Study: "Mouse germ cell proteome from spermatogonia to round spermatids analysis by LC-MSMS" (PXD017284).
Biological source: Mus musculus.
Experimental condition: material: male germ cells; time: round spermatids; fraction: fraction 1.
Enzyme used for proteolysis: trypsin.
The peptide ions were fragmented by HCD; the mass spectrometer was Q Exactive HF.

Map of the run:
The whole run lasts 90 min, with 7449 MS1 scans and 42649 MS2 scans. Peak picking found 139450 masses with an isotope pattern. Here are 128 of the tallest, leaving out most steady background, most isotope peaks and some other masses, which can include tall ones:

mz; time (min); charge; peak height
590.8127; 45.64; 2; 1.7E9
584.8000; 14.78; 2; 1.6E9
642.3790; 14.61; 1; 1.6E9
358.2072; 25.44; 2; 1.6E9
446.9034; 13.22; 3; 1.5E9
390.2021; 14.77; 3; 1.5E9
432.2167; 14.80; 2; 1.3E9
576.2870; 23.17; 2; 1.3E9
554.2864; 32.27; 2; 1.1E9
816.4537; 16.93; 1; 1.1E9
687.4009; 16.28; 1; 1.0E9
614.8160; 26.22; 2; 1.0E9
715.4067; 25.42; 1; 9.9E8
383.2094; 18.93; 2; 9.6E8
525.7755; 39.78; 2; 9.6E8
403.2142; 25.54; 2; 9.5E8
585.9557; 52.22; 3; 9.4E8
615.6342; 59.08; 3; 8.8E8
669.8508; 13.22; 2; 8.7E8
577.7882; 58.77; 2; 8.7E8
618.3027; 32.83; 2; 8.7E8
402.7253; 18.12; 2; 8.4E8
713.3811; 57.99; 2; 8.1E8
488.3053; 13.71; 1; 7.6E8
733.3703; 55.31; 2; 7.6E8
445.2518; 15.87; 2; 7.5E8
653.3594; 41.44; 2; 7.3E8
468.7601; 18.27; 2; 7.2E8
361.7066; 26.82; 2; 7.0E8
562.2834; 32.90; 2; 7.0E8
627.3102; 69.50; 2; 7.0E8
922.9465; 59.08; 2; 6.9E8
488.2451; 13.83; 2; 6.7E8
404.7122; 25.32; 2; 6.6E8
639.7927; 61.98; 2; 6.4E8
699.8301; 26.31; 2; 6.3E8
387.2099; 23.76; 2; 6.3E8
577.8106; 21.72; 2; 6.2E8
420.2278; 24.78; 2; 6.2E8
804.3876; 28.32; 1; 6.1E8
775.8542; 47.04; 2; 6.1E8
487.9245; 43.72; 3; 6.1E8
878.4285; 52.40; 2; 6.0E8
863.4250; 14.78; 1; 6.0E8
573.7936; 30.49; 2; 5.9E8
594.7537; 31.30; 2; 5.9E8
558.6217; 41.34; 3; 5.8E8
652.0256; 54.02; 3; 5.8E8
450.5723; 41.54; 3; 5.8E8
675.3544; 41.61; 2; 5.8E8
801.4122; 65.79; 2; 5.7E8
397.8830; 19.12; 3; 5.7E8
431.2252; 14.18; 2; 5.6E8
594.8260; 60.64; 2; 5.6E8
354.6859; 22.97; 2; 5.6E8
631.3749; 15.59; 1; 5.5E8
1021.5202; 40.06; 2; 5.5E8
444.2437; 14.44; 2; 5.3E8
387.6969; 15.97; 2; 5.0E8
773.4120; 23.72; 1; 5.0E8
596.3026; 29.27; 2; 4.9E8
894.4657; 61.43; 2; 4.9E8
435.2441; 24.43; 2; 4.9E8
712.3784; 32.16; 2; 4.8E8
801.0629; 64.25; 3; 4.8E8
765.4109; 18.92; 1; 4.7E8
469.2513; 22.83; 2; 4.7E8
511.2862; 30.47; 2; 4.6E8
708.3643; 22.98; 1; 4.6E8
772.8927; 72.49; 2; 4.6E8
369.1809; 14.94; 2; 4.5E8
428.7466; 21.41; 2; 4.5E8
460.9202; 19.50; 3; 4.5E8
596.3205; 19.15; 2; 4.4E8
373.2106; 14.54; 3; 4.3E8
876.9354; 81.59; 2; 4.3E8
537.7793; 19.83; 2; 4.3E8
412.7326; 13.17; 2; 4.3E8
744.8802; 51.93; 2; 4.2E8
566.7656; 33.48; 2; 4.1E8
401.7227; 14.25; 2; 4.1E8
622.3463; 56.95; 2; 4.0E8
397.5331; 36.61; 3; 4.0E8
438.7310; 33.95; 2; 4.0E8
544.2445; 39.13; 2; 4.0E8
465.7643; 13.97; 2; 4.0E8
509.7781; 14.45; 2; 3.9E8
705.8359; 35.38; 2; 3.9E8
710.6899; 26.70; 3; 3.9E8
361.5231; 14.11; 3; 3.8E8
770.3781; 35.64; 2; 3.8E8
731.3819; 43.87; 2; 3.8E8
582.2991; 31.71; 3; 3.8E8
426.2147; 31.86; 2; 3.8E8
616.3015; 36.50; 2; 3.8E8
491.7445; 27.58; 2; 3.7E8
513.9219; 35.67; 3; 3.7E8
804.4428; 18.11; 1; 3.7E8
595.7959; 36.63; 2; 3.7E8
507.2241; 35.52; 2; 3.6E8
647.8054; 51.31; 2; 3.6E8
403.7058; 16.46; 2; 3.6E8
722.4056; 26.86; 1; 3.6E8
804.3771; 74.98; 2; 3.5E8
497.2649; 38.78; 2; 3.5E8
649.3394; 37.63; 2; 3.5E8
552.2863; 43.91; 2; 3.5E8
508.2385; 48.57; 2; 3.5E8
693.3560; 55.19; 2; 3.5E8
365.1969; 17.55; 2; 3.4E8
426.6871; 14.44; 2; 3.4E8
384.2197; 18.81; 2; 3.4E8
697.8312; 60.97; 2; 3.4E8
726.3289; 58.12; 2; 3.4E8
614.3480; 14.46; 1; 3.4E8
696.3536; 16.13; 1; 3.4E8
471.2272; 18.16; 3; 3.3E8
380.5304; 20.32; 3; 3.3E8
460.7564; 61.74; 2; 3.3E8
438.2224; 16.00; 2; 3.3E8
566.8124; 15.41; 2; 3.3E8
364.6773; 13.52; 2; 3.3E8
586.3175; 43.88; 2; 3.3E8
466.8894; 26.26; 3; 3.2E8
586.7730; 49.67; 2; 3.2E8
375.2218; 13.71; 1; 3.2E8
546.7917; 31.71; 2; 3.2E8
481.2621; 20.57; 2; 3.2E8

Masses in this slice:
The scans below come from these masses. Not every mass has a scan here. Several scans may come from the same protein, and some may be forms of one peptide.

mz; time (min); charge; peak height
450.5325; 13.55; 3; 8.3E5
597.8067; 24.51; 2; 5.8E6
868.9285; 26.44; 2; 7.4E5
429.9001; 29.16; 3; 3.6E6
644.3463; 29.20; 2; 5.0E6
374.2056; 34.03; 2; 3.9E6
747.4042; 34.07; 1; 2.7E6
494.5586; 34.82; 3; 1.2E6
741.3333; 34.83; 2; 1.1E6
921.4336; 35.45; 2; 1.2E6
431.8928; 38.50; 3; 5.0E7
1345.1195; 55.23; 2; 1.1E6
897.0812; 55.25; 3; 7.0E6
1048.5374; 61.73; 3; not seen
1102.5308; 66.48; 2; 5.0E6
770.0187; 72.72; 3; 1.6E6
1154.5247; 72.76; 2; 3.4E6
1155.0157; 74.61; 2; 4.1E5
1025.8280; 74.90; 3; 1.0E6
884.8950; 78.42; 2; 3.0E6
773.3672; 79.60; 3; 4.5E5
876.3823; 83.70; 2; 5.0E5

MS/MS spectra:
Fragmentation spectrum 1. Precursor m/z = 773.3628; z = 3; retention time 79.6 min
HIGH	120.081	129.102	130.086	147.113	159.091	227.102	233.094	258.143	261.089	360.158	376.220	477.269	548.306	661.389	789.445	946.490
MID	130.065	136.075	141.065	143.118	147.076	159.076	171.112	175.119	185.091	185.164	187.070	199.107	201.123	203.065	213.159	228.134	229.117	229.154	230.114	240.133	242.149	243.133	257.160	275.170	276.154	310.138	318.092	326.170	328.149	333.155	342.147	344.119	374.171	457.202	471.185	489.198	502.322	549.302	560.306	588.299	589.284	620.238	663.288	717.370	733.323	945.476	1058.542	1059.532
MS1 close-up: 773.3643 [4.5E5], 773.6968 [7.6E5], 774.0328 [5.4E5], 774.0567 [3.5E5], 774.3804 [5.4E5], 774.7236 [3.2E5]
Interpretation: EMVEM(ox)LFSDDSDLQLATTQK selected as M+1 (prob. 0.90)
From: Importin subunit alpha-7 (Kpna6, O35345)
Peaks accounted for:
- 120.08: Imm-F
- 129.10: y1-H2O
- 130.09: y1-NH3
- 147.11: y1
- 201.12: int VE-CO
- 203.07: int SD
- 229.12: int VE
- 230.11: int TQ
- 233.09: a2
- 242.15: int LQ
- 257.16: y2-H2O
- 258.14: y2-NH3
- 261.09: b2
- 275.17: y2
- 318.09: int SDD
- 342.15: b3-H2O
- 360.16: b3
- 376.22: y3
- 471.19: b4-H2O
- 477.27: y4
- 489.20: b4
- 548.31: y5
- 661.39: y6
- 789.45: y7

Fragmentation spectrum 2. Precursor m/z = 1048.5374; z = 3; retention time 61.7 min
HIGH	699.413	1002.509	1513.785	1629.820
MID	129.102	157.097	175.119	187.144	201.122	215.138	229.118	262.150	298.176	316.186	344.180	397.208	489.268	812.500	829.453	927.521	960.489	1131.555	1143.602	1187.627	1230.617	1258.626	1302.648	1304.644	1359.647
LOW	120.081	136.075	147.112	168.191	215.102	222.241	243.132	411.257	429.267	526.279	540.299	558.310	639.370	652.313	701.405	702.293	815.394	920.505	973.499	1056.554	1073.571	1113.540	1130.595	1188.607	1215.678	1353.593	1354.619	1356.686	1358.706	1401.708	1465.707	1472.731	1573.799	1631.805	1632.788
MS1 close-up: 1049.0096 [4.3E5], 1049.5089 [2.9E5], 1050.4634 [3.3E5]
Interpretation: unassigned

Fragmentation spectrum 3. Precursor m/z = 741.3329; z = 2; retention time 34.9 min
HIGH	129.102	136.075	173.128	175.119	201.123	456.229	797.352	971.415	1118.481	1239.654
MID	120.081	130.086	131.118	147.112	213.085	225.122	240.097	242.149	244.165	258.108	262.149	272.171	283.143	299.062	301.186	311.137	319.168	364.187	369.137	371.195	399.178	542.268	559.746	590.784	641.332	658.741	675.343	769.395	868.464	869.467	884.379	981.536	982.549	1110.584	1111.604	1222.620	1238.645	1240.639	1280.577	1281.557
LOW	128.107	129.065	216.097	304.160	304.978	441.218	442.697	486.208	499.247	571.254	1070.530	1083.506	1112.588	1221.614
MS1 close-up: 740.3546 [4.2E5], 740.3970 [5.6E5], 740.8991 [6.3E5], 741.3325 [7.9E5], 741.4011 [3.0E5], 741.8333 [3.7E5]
Interpretation: SIYFSSPEDHSGR (prob. 0.99)
From: DNA-3-methyladenine glycosylase (Mpg, Q04841)
Peaks accounted for:
- 120.08: Imm-F
- 136.08: Imm-Y
- 173.13: a2
- 175.12: y1
- 201.12: b2
- 283.14: int YF-CO
- 311.14: int YF
- 319.17: y3
- 364.19: b3
- 399.18: y7^2
- 442.70: y8^2
- 456.23: y4
- 486.21: y9^2
- 559.75: y10^2
- 571.25: y5
- 797.35: y7
- 884.38: y8
- 971.42: y9
- 1118.48: y10
- 1281.56: y11
Another precursor seems to contribute: LQQELVQVTHER, charge 2, m/z 740.40; its peaks: b2 242.15, y2 304.16, y3 441.22, b4 499.25, y4 542.27, y5 641.33, y6 769.40, y7 868.46, y9 1110.58, y10 1238.65

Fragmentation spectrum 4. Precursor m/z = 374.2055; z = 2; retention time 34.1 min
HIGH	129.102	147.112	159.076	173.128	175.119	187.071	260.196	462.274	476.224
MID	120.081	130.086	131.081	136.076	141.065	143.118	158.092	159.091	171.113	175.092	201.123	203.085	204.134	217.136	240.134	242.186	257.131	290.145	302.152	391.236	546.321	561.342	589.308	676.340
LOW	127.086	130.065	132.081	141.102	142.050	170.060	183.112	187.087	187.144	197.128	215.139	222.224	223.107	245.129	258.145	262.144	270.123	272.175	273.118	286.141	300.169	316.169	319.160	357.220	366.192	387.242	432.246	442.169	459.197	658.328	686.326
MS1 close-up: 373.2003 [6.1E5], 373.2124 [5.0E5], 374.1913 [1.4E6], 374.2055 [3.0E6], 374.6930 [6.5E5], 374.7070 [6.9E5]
Interpretation: DAVAMLK (prob. 0.99)
From: Lysine-specific demethylase 3A (Kdm3a, Q6PCM1)
Peaks accounted for:
- 129.10: y1-H2O
- 130.09: y1-NH3
- 147.11: y1
- 159.08: a2
- 187.07: b2
- 242.19: y2-H2O
- 258.15: a3
- 260.20: y2
- 286.14: b3
- 302.15: int VAM
- 316.17: int AML
- 391.24: y3
- 462.27: y4
- 561.34: y5

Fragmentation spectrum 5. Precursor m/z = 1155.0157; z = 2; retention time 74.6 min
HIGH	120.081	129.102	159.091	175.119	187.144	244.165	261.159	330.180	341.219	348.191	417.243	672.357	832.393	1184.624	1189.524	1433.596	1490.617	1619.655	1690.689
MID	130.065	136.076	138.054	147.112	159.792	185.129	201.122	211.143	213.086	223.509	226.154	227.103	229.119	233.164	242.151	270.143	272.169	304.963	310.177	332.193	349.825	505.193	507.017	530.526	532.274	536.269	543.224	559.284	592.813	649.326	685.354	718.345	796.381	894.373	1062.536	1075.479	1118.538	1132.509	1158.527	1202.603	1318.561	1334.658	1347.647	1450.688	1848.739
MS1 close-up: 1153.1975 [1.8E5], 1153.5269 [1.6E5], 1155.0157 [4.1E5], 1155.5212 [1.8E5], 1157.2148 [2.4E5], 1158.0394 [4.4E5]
Interpretation: FLSLSAAEGN(deam)EGGQDNWDLER (prob. 0.98)
From: Lysine-specific demethylase 3A (Kdm3a, Q6PCM1)
Peaks accounted for:
- 120.08: Imm-F
- 159.09: Imm-W
- 175.12: y1
- 201.12: int LS
- 229.12: int DL
- 233.16: a2
- 261.16: b2
- 330.18: b3-H2O
- 348.19: b3
- 417.24: y3
- 532.27: y4
- 718.35: y5
- 832.39: y6
- 1075.48: y8
- 1132.51: y9
- 1189.52: y10
- 1318.56: y11
- 1433.60: y12
- 1490.62: y13
- 1619.66: y14
- 1690.69: y15
- 1848.74: y17

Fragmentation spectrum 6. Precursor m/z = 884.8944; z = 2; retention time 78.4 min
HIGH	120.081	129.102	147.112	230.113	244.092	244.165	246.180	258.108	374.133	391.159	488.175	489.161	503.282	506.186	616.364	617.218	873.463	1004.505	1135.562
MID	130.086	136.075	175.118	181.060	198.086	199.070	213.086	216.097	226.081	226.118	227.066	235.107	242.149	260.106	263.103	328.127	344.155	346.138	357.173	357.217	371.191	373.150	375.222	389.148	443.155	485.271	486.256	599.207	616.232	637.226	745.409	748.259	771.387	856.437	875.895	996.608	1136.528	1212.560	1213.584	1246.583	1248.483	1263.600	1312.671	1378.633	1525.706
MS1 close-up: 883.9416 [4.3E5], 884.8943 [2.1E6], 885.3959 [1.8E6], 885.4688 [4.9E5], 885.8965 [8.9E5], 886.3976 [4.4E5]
Interpretation: QDFDQMMQEIQEVK (prob. 0.99)
From: Proton-coupled zinc antiporter SLC30A9, mitochondrial (Slc30a9, Q5IRJ6)
Peaks accounted for:
- 120.08: Imm-F
- 129.10: y1-H2O
- 130.09: y1-NH3
- 147.11: y1
- 216.10: a2
- 226.08: b2-H2O
- 227.07: b2-NH3
- 230.11: int QE-CO
- 235.11: int DF-CO
- 242.15: int IQ
- 244.09: b2
- 246.18: y2
- 258.11: int QE
- 260.11: int QM
- 263.10: int DF
- 357.17: int QEV
- 371.19: int QEI
- 373.15: b3-H2O
- 374.13: b3-NH3
- 375.22: y3
- 389.15: int MQE
- 391.16: b3
- 485.27: y4-H2O
- 486.26: y4-NH3
- 488.18: b4-H2O
- 489.16: b4-NH3
- 503.28: y4
- 506.19: b4
- 616.23: b5-H2O
- 616.36: y5
- 617.22: b5-NH3
- 745.41: y6
- 748.26: b6-NH3
- 856.44: y7-NH3
- 873.46: y7
- 875.90: precursor-H2O^2
- 1004.51: y8
- 1246.58: y10-NH3
- 1263.60: y10
- 1378.63: y11
- 1525.71: y12

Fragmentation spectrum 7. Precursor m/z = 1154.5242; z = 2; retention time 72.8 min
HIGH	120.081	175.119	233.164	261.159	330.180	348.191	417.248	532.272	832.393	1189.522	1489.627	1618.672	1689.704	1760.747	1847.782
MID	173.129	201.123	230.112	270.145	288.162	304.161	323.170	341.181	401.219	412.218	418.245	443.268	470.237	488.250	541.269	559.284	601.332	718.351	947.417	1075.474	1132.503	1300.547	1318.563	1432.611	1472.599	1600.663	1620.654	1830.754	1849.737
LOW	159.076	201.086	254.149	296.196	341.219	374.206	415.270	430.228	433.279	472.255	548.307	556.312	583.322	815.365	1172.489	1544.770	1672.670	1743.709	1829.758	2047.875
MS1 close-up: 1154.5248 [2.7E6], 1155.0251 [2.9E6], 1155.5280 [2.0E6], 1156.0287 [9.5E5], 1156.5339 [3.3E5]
Relative to scan 5, this peptide measures about 0.98 Da lighter. Recurring here: that scan's y3, y4, y5, y6, y8, y9, y10 and y11. Moved by the same mass: scan 5's y12 to 1432.61, y13 to 1489.63, y14 to 1618.67, y15 to 1689.70, y17 to 1847.78.
Interpretation: FLSLSAAEGNEGGQDNWDLER (prob. 0.99)
From: Lysine-specific demethylase 3A (Kdm3a, Q6PCM1)
Peaks accounted for:
- 120.08: Imm-F
- 159.08: int SA
- 173.13: int LS-CO
- 175.12: y1
- 201.09: int AE
- 201.12: int LS
- 230.11: int SAA
- 233.16: a2
- 261.16: b2
- 304.16: y2
- 330.18: b3-H2O
- 348.19: b3
- 417.25: y3
- 443.27: b4-H2O
- 532.27: y4
- 548.31: b5
- 601.33: b6-H2O
- 718.35: y5
- 815.37: y6-NH3
- 832.39: y6
- 947.42: y7
- 1075.47: y8
- 1132.50: y9
- 1172.49: y10-NH3
- 1189.52: y10
- 1300.55: y11-H2O
- 1318.56: y11
- 1432.61: y12
- 1472.60: y13-NH3
- 1489.63: y13
- 1600.66: y14-H2O
- 1618.67: y14
- 1672.67: y15-NH3
- 1689.70: y15
- 1743.71: y16-NH3
- 1760.75: y16
- 1829.76: y17-H2O
- 1830.75: y17-NH3
- 1847.78: y17
- 2047.88: y19

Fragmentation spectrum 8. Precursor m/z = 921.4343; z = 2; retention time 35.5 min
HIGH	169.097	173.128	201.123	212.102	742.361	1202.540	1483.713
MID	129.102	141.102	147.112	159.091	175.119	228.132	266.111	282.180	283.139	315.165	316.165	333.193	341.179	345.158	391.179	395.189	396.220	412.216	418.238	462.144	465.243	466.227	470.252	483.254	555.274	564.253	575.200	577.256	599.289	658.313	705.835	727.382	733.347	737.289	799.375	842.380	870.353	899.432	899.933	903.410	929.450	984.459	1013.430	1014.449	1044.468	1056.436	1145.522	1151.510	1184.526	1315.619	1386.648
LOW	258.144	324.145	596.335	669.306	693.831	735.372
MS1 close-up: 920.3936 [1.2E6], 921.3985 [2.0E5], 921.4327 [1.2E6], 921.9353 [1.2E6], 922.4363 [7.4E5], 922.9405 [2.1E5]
Interpretation: no peptide assigned

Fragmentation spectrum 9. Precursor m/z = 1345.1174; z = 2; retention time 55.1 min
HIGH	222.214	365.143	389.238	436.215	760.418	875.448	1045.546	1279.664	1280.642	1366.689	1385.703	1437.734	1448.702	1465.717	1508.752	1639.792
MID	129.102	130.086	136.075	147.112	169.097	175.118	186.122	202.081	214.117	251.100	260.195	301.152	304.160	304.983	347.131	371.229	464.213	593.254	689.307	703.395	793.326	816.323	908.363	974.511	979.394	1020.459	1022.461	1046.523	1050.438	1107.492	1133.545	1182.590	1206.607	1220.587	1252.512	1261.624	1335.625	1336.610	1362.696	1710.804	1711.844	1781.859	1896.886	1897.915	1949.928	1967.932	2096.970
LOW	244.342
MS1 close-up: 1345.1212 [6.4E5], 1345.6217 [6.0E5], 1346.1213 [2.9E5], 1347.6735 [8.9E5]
Interpretation: YSNVEEADAAMAASPHAVDGNTVELK (prob. 0.99)
From: Heterogeneous nuclear ribonucleoprotein A0 (Hnrnpa0, Q9CX86)
Peaks accounted for:
- 129.10: y1-H2O
- 130.09: y1-NH3
- 136.08: Imm-Y
- 147.11: y1
- 186.12: int NV-CO
- 202.08: int SN
- 214.12: int NV
- 251.10: b2
- 260.20: y2
- 347.13: b3-H2O
- 365.14: b3
- 371.23: y3-H2O
- 389.24: y3
- 436.22: a4
- 464.21: b4
- 593.25: b5
- 703.40: y6
- 760.42: y7
- 793.33: b7
- 875.45: y8
- 908.36: b8
- 974.51: y9
- 979.39: b9
- 1045.55: y10
- 1050.44: b10
- 1182.59: y11
- 1252.51: b12
- 1261.62: y12-H2O
- 1279.66: y12
- 1336.61: precursor-NH3^2
- 1366.69: y13
- 1437.73: y14
- 1508.75: y15
- 1639.79: y16
- 1710.80: y17
- 1781.86: y18
- 1896.89: y19
- 1949.93: y20-H2O
- 1967.93: y20
- 2096.97: y21

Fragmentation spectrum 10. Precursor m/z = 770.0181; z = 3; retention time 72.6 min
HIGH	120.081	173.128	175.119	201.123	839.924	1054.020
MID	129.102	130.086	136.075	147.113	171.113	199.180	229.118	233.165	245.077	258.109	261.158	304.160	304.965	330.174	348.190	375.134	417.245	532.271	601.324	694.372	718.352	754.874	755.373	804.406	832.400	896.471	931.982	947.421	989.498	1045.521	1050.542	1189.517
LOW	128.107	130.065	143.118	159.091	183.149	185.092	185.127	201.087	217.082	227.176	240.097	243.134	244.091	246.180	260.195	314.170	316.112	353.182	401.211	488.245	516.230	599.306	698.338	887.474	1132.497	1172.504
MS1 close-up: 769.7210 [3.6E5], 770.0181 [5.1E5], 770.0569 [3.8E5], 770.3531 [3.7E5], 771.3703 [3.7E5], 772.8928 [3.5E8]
Same neutral mass as scan 7, at another charge and at about the same time. Recurring here: scan 7's y2, y3, y4, y5, y6, y7, y9 and y10.
Interpretation: FLSLSAAEGNEGGQDNWDLER (prob. 0.99)
From: Lysine-specific demethylase 3A (Kdm3a, Q6PCM1)
Peaks accounted for:
- 120.08: Imm-F
- 159.09: Imm-W
- 175.12: y1
- 233.17: a2
- 240.10: int AEG-H2O
- 244.09: int EGG
- 258.11: int AEG
- 261.16: b2
- 304.16: y2
- 348.19: b3
- 417.25: y3
- 532.27: y4
- 601.32: b6-H2O
- 718.35: y5
- 832.40: y6
- 947.42: y7
- 1132.50: y9
- 1172.50: y10-NH3
- 1189.52: y10

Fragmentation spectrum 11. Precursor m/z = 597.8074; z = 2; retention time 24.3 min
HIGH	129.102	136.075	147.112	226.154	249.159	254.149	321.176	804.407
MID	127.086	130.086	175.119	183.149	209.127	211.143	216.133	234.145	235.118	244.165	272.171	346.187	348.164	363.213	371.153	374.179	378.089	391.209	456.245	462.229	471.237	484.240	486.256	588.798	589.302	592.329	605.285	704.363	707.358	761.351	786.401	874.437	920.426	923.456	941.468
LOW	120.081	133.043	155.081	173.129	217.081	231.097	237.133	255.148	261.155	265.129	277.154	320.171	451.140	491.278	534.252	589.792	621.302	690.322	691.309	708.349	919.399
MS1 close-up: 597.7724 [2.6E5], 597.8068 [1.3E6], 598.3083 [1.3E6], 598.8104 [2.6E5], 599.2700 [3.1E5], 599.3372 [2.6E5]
Interpretation: ESSPFRGLSSK (prob. 0.98)
From: Cyclic GMP-AMP synthase (Cgas, Q8BNZ9)
Peaks accounted for:
- 120.08: Imm-F
- 129.10: y1-H2O
- 130.09: y1-NH3
- 147.11: y1
- 216.13: y2-H2O
- 217.08: b2
- 234.15: y2
- 321.18: y3
- 491.28: y5
- 588.80: precursor-H2O^2
- 761.35: b7
- 874.44: b8

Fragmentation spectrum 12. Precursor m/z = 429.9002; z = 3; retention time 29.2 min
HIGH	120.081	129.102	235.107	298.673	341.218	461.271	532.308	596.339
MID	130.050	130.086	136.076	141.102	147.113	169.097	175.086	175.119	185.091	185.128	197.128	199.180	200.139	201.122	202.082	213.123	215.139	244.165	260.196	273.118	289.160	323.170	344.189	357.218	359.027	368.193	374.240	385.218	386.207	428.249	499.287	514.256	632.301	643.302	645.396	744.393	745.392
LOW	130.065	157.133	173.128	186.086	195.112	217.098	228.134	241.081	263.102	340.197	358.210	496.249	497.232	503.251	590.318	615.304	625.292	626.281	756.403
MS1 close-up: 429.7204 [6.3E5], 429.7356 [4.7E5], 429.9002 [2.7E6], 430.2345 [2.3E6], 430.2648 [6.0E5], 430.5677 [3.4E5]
Interpretation: KANAEELASNLK (prob. 0.99)
From: ATP-dependent RNA helicase DDX42 (Ddx42, Q810A7)
Peaks accounted for:
- 129.10: y1-H2O
- 130.09: y1-NH3
- 147.11: y1
- 200.14: b2
- 260.20: y2
- 273.12: int ASN
- 368.19: b4-NH3
- 374.24: y3
- 385.22: b4
- 461.27: y4
- 496.25: b5-H2O
- 497.23: b5-NH3
- 514.26: b5
- 532.31: y5
- 615.30: a6
- 625.29: b6-H2O
- 626.28: b6-NH3
- 643.30: b6
- 645.40: y6

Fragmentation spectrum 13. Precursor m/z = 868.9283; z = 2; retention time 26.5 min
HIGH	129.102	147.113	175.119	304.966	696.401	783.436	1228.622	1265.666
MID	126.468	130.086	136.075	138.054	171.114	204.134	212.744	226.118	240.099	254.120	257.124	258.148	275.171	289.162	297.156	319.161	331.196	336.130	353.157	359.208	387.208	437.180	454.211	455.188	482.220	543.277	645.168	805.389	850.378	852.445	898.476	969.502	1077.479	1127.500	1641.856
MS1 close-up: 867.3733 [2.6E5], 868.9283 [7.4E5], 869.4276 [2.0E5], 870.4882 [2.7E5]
Interpretation: QQNTPQAAN(deam)SPPNIGAK (prob. 0.99)
From: Lysine-specific demethylase 3A (Kdm3a, Q6PCM1)
Peaks accounted for:
- 129.10: y1-H2O
- 130.09: y1-NH3
- 147.11: y1
- 171.11: int IG
- 226.12: int PQ
- 240.10: b2-NH3
- 257.12: b2
- 258.15: y3-NH3
- 275.17: y3
- 297.16: int PQA
- 353.16: b3-H2O
- 454.21: b4-H2O
- 455.19: b4-NH3
- 696.40: y7
- 783.44: y8
- 898.48: y9
- 969.50: y10
- 1265.67: y13

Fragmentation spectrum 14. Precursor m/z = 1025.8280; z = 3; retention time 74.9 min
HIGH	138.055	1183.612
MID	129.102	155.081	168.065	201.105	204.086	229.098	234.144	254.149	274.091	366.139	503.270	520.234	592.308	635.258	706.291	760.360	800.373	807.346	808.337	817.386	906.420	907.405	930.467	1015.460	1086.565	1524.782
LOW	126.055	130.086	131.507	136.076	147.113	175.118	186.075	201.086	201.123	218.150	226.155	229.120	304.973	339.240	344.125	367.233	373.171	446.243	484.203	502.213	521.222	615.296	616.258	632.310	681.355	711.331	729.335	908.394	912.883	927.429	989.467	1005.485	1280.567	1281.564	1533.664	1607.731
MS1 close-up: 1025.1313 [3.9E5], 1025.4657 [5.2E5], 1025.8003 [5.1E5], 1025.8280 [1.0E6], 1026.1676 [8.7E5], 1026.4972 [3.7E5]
Interpretation: AEATQDLASGASASSADPM(ox)IPGVLGGAEGPMAK selected as M+2 (prob. 0.90)
From: Ubiquitin-conjugating enzyme E2 S (Ube2s, Q921J4)
Peaks accounted for:
- 129.10: y1-H2O
- 130.09: y1-NH3
- 147.11: y1
- 155.08: int PG
- 201.09: b2
- 201.11: int PM-CO
- 201.12: y2-NH3
- 218.15: y2
- 229.10: int PM
- 229.12: int DL
- 254.15: int PGV
- 367.23: int IPGV
- 373.17: b4
- 446.24: y4
- 484.20: b5-NH3
- 503.27: y5
- 592.31: y13^2
- 616.26: b6
- 632.31: y6
- 711.33: b7-H2O
- 729.34: b7
- 760.36: y8
- 800.37: b8
- 817.39: y9
- 930.47: y10
- 1015.46: b11
- 1086.57: y12
- 1183.61: y13
- 1533.66: b17

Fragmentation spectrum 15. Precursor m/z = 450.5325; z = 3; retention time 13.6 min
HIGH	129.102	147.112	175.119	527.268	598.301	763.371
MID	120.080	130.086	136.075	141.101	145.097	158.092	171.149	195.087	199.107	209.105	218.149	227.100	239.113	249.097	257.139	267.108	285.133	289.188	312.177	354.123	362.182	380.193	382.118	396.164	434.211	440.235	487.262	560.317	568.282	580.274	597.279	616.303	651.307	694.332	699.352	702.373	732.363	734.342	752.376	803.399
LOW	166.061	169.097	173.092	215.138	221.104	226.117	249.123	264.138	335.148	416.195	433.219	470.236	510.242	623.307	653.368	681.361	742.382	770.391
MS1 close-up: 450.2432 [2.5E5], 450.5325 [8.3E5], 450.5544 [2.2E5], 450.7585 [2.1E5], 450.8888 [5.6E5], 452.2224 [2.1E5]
Interpretation: C(pyrocam)THPETNTHAAK (prob. 0.40) or something else (prob. 0.60)
From: Cytoskeleton-associated protein 2-like (Ckap2l, Q7TS74), if the peptide is right
Peaks accounted for:
- 129.10: y1-H2O
- 130.09: y1-NH3
- 145.10: y3^2
- 147.11: y1
- 218.15: y2
- 289.19: y3
- 354.12: a3
- 382.12: b3
- 742.38: y7

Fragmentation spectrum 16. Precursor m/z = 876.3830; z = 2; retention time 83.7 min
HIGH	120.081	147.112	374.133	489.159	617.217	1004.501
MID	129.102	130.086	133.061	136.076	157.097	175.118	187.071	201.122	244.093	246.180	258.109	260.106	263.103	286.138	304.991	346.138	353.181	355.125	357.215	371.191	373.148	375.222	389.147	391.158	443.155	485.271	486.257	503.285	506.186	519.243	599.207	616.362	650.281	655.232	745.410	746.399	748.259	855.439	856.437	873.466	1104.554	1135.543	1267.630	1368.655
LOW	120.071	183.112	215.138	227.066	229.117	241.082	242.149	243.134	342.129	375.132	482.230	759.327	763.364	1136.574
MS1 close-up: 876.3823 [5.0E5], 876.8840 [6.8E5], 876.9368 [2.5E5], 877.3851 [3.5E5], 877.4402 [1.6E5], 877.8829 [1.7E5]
Relative to scan 6, the neutral mass is about 17.02 Da lighter. The peaks in common include that scan's y1, y2, y3, y4, y5, y6, y7 and y8. Moved by the same mass: scan 6's b2 to 227.07, b3 to 374.13, b4 to 489.16.
Interpretation: (pyro)-QDFDQMMQEIQEVK (prob. 0.99)
From: Proton-coupled zinc antiporter SLC30A9, mitochondrial (Slc30a9, Q5IRJ6)
Peaks accounted for:
- 120.08: Imm-F
- 129.10: y1-H2O
- 130.09: y1-NH3
- 147.11: y1
- 201.12: int EV-CO
- 215.14: int EI-CO
- 227.07: b2
- 229.12: int EV
- 242.15: int IQ
- 243.13: int EI
- 244.09: int DQ
- 246.18: y2
- 258.11: int QE
- 260.11: int QM
- 263.10: int DF
- 346.14: a3
- 353.18: int QEI-H2O
- 357.22: y3-H2O
- 371.19: int QEI
- 374.13: b3
- 375.13: int DQM
- 375.22: y3
- 389.15: int MQE
- 391.16: int FDQ
- 485.27: y4-H2O
- 486.26: y4-NH3
- 489.16: b4
- 503.29: y4
- 506.19: int DFDQ
- 599.21: b5-H2O
- 616.36: y5
- 617.22: b5
- 745.41: y6
- 748.26: b6
- 856.44: y7-NH3
- 873.47: y7
- 1004.50: y8
- 1135.54: y9
Another precursor seems to contribute: VGEVTYVELLMDAEGK, charge 2, m/z 876.94; its peaks: b2 157.10, b3 286.14, y5 519.24, y6 650.28, y7 763.36, y10 1104.55

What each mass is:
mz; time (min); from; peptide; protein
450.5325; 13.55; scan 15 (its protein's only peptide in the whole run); C(pyrocam)THPETNTHAAK (only a guess); Ckap2l, if the peptide is right (rests on one peptide)
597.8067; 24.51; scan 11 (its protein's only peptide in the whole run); ESSPFRGLSSK; Cgas (rests on one peptide)
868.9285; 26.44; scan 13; QQNTPQAAN(deam)SPPNIGAK; Kdm3a
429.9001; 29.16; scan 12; KANAEELASNLK; Ddx42
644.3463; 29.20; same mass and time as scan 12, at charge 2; KANAEELASNLK; Ddx42
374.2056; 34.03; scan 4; DAVAMLK; Kdm3a
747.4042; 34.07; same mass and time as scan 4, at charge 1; DAVAMLK; Kdm3a
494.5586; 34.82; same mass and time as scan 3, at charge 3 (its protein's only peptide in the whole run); SIYFSSPEDHSGR; Mpg (rests on one peptide)
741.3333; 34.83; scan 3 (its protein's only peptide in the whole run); SIYFSSPEDHSGR; Mpg (rests on one peptide)
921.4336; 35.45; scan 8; unknown; -
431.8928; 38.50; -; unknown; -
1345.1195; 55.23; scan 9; YSNVEEADAAMAASPHAVDGNTVELK; Hnrnpa0
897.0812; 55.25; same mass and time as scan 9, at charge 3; YSNVEEADAAMAASPHAVDGNTVELK; Hnrnpa0
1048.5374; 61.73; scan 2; unknown; -
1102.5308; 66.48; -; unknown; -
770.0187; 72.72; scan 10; FLSLSAAEGNEGGQDNWDLER; Kdm3a
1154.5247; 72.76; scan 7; FLSLSAAEGNEGGQDNWDLER; Kdm3a
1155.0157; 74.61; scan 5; FLSLSAAEGN(deam)EGGQDNWDLER; Kdm3a
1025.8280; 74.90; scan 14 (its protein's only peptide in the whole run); AEATQDLASGASASSADPM(ox)IPGVLGGAEGPMAK selected as M+2; Ube2s (rests on one peptide)
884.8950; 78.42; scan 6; QDFDQMMQEIQEVK; Slc30a9
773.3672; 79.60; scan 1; EMVEM(ox)LFSDDSDLQLATTQK selected as M+1; Kpna6
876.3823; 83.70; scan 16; (pyro)-QDFDQMMQEIQEVK; Slc30a9

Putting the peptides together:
- Scans 4, 5, 7, 10 and 13: 3 peptides of Lysine-specific demethylase 3A (Kdm3a, Q6PCM1). These scans cover residues 17-37, 316-332 and 1308-1314 of its 1323 residues.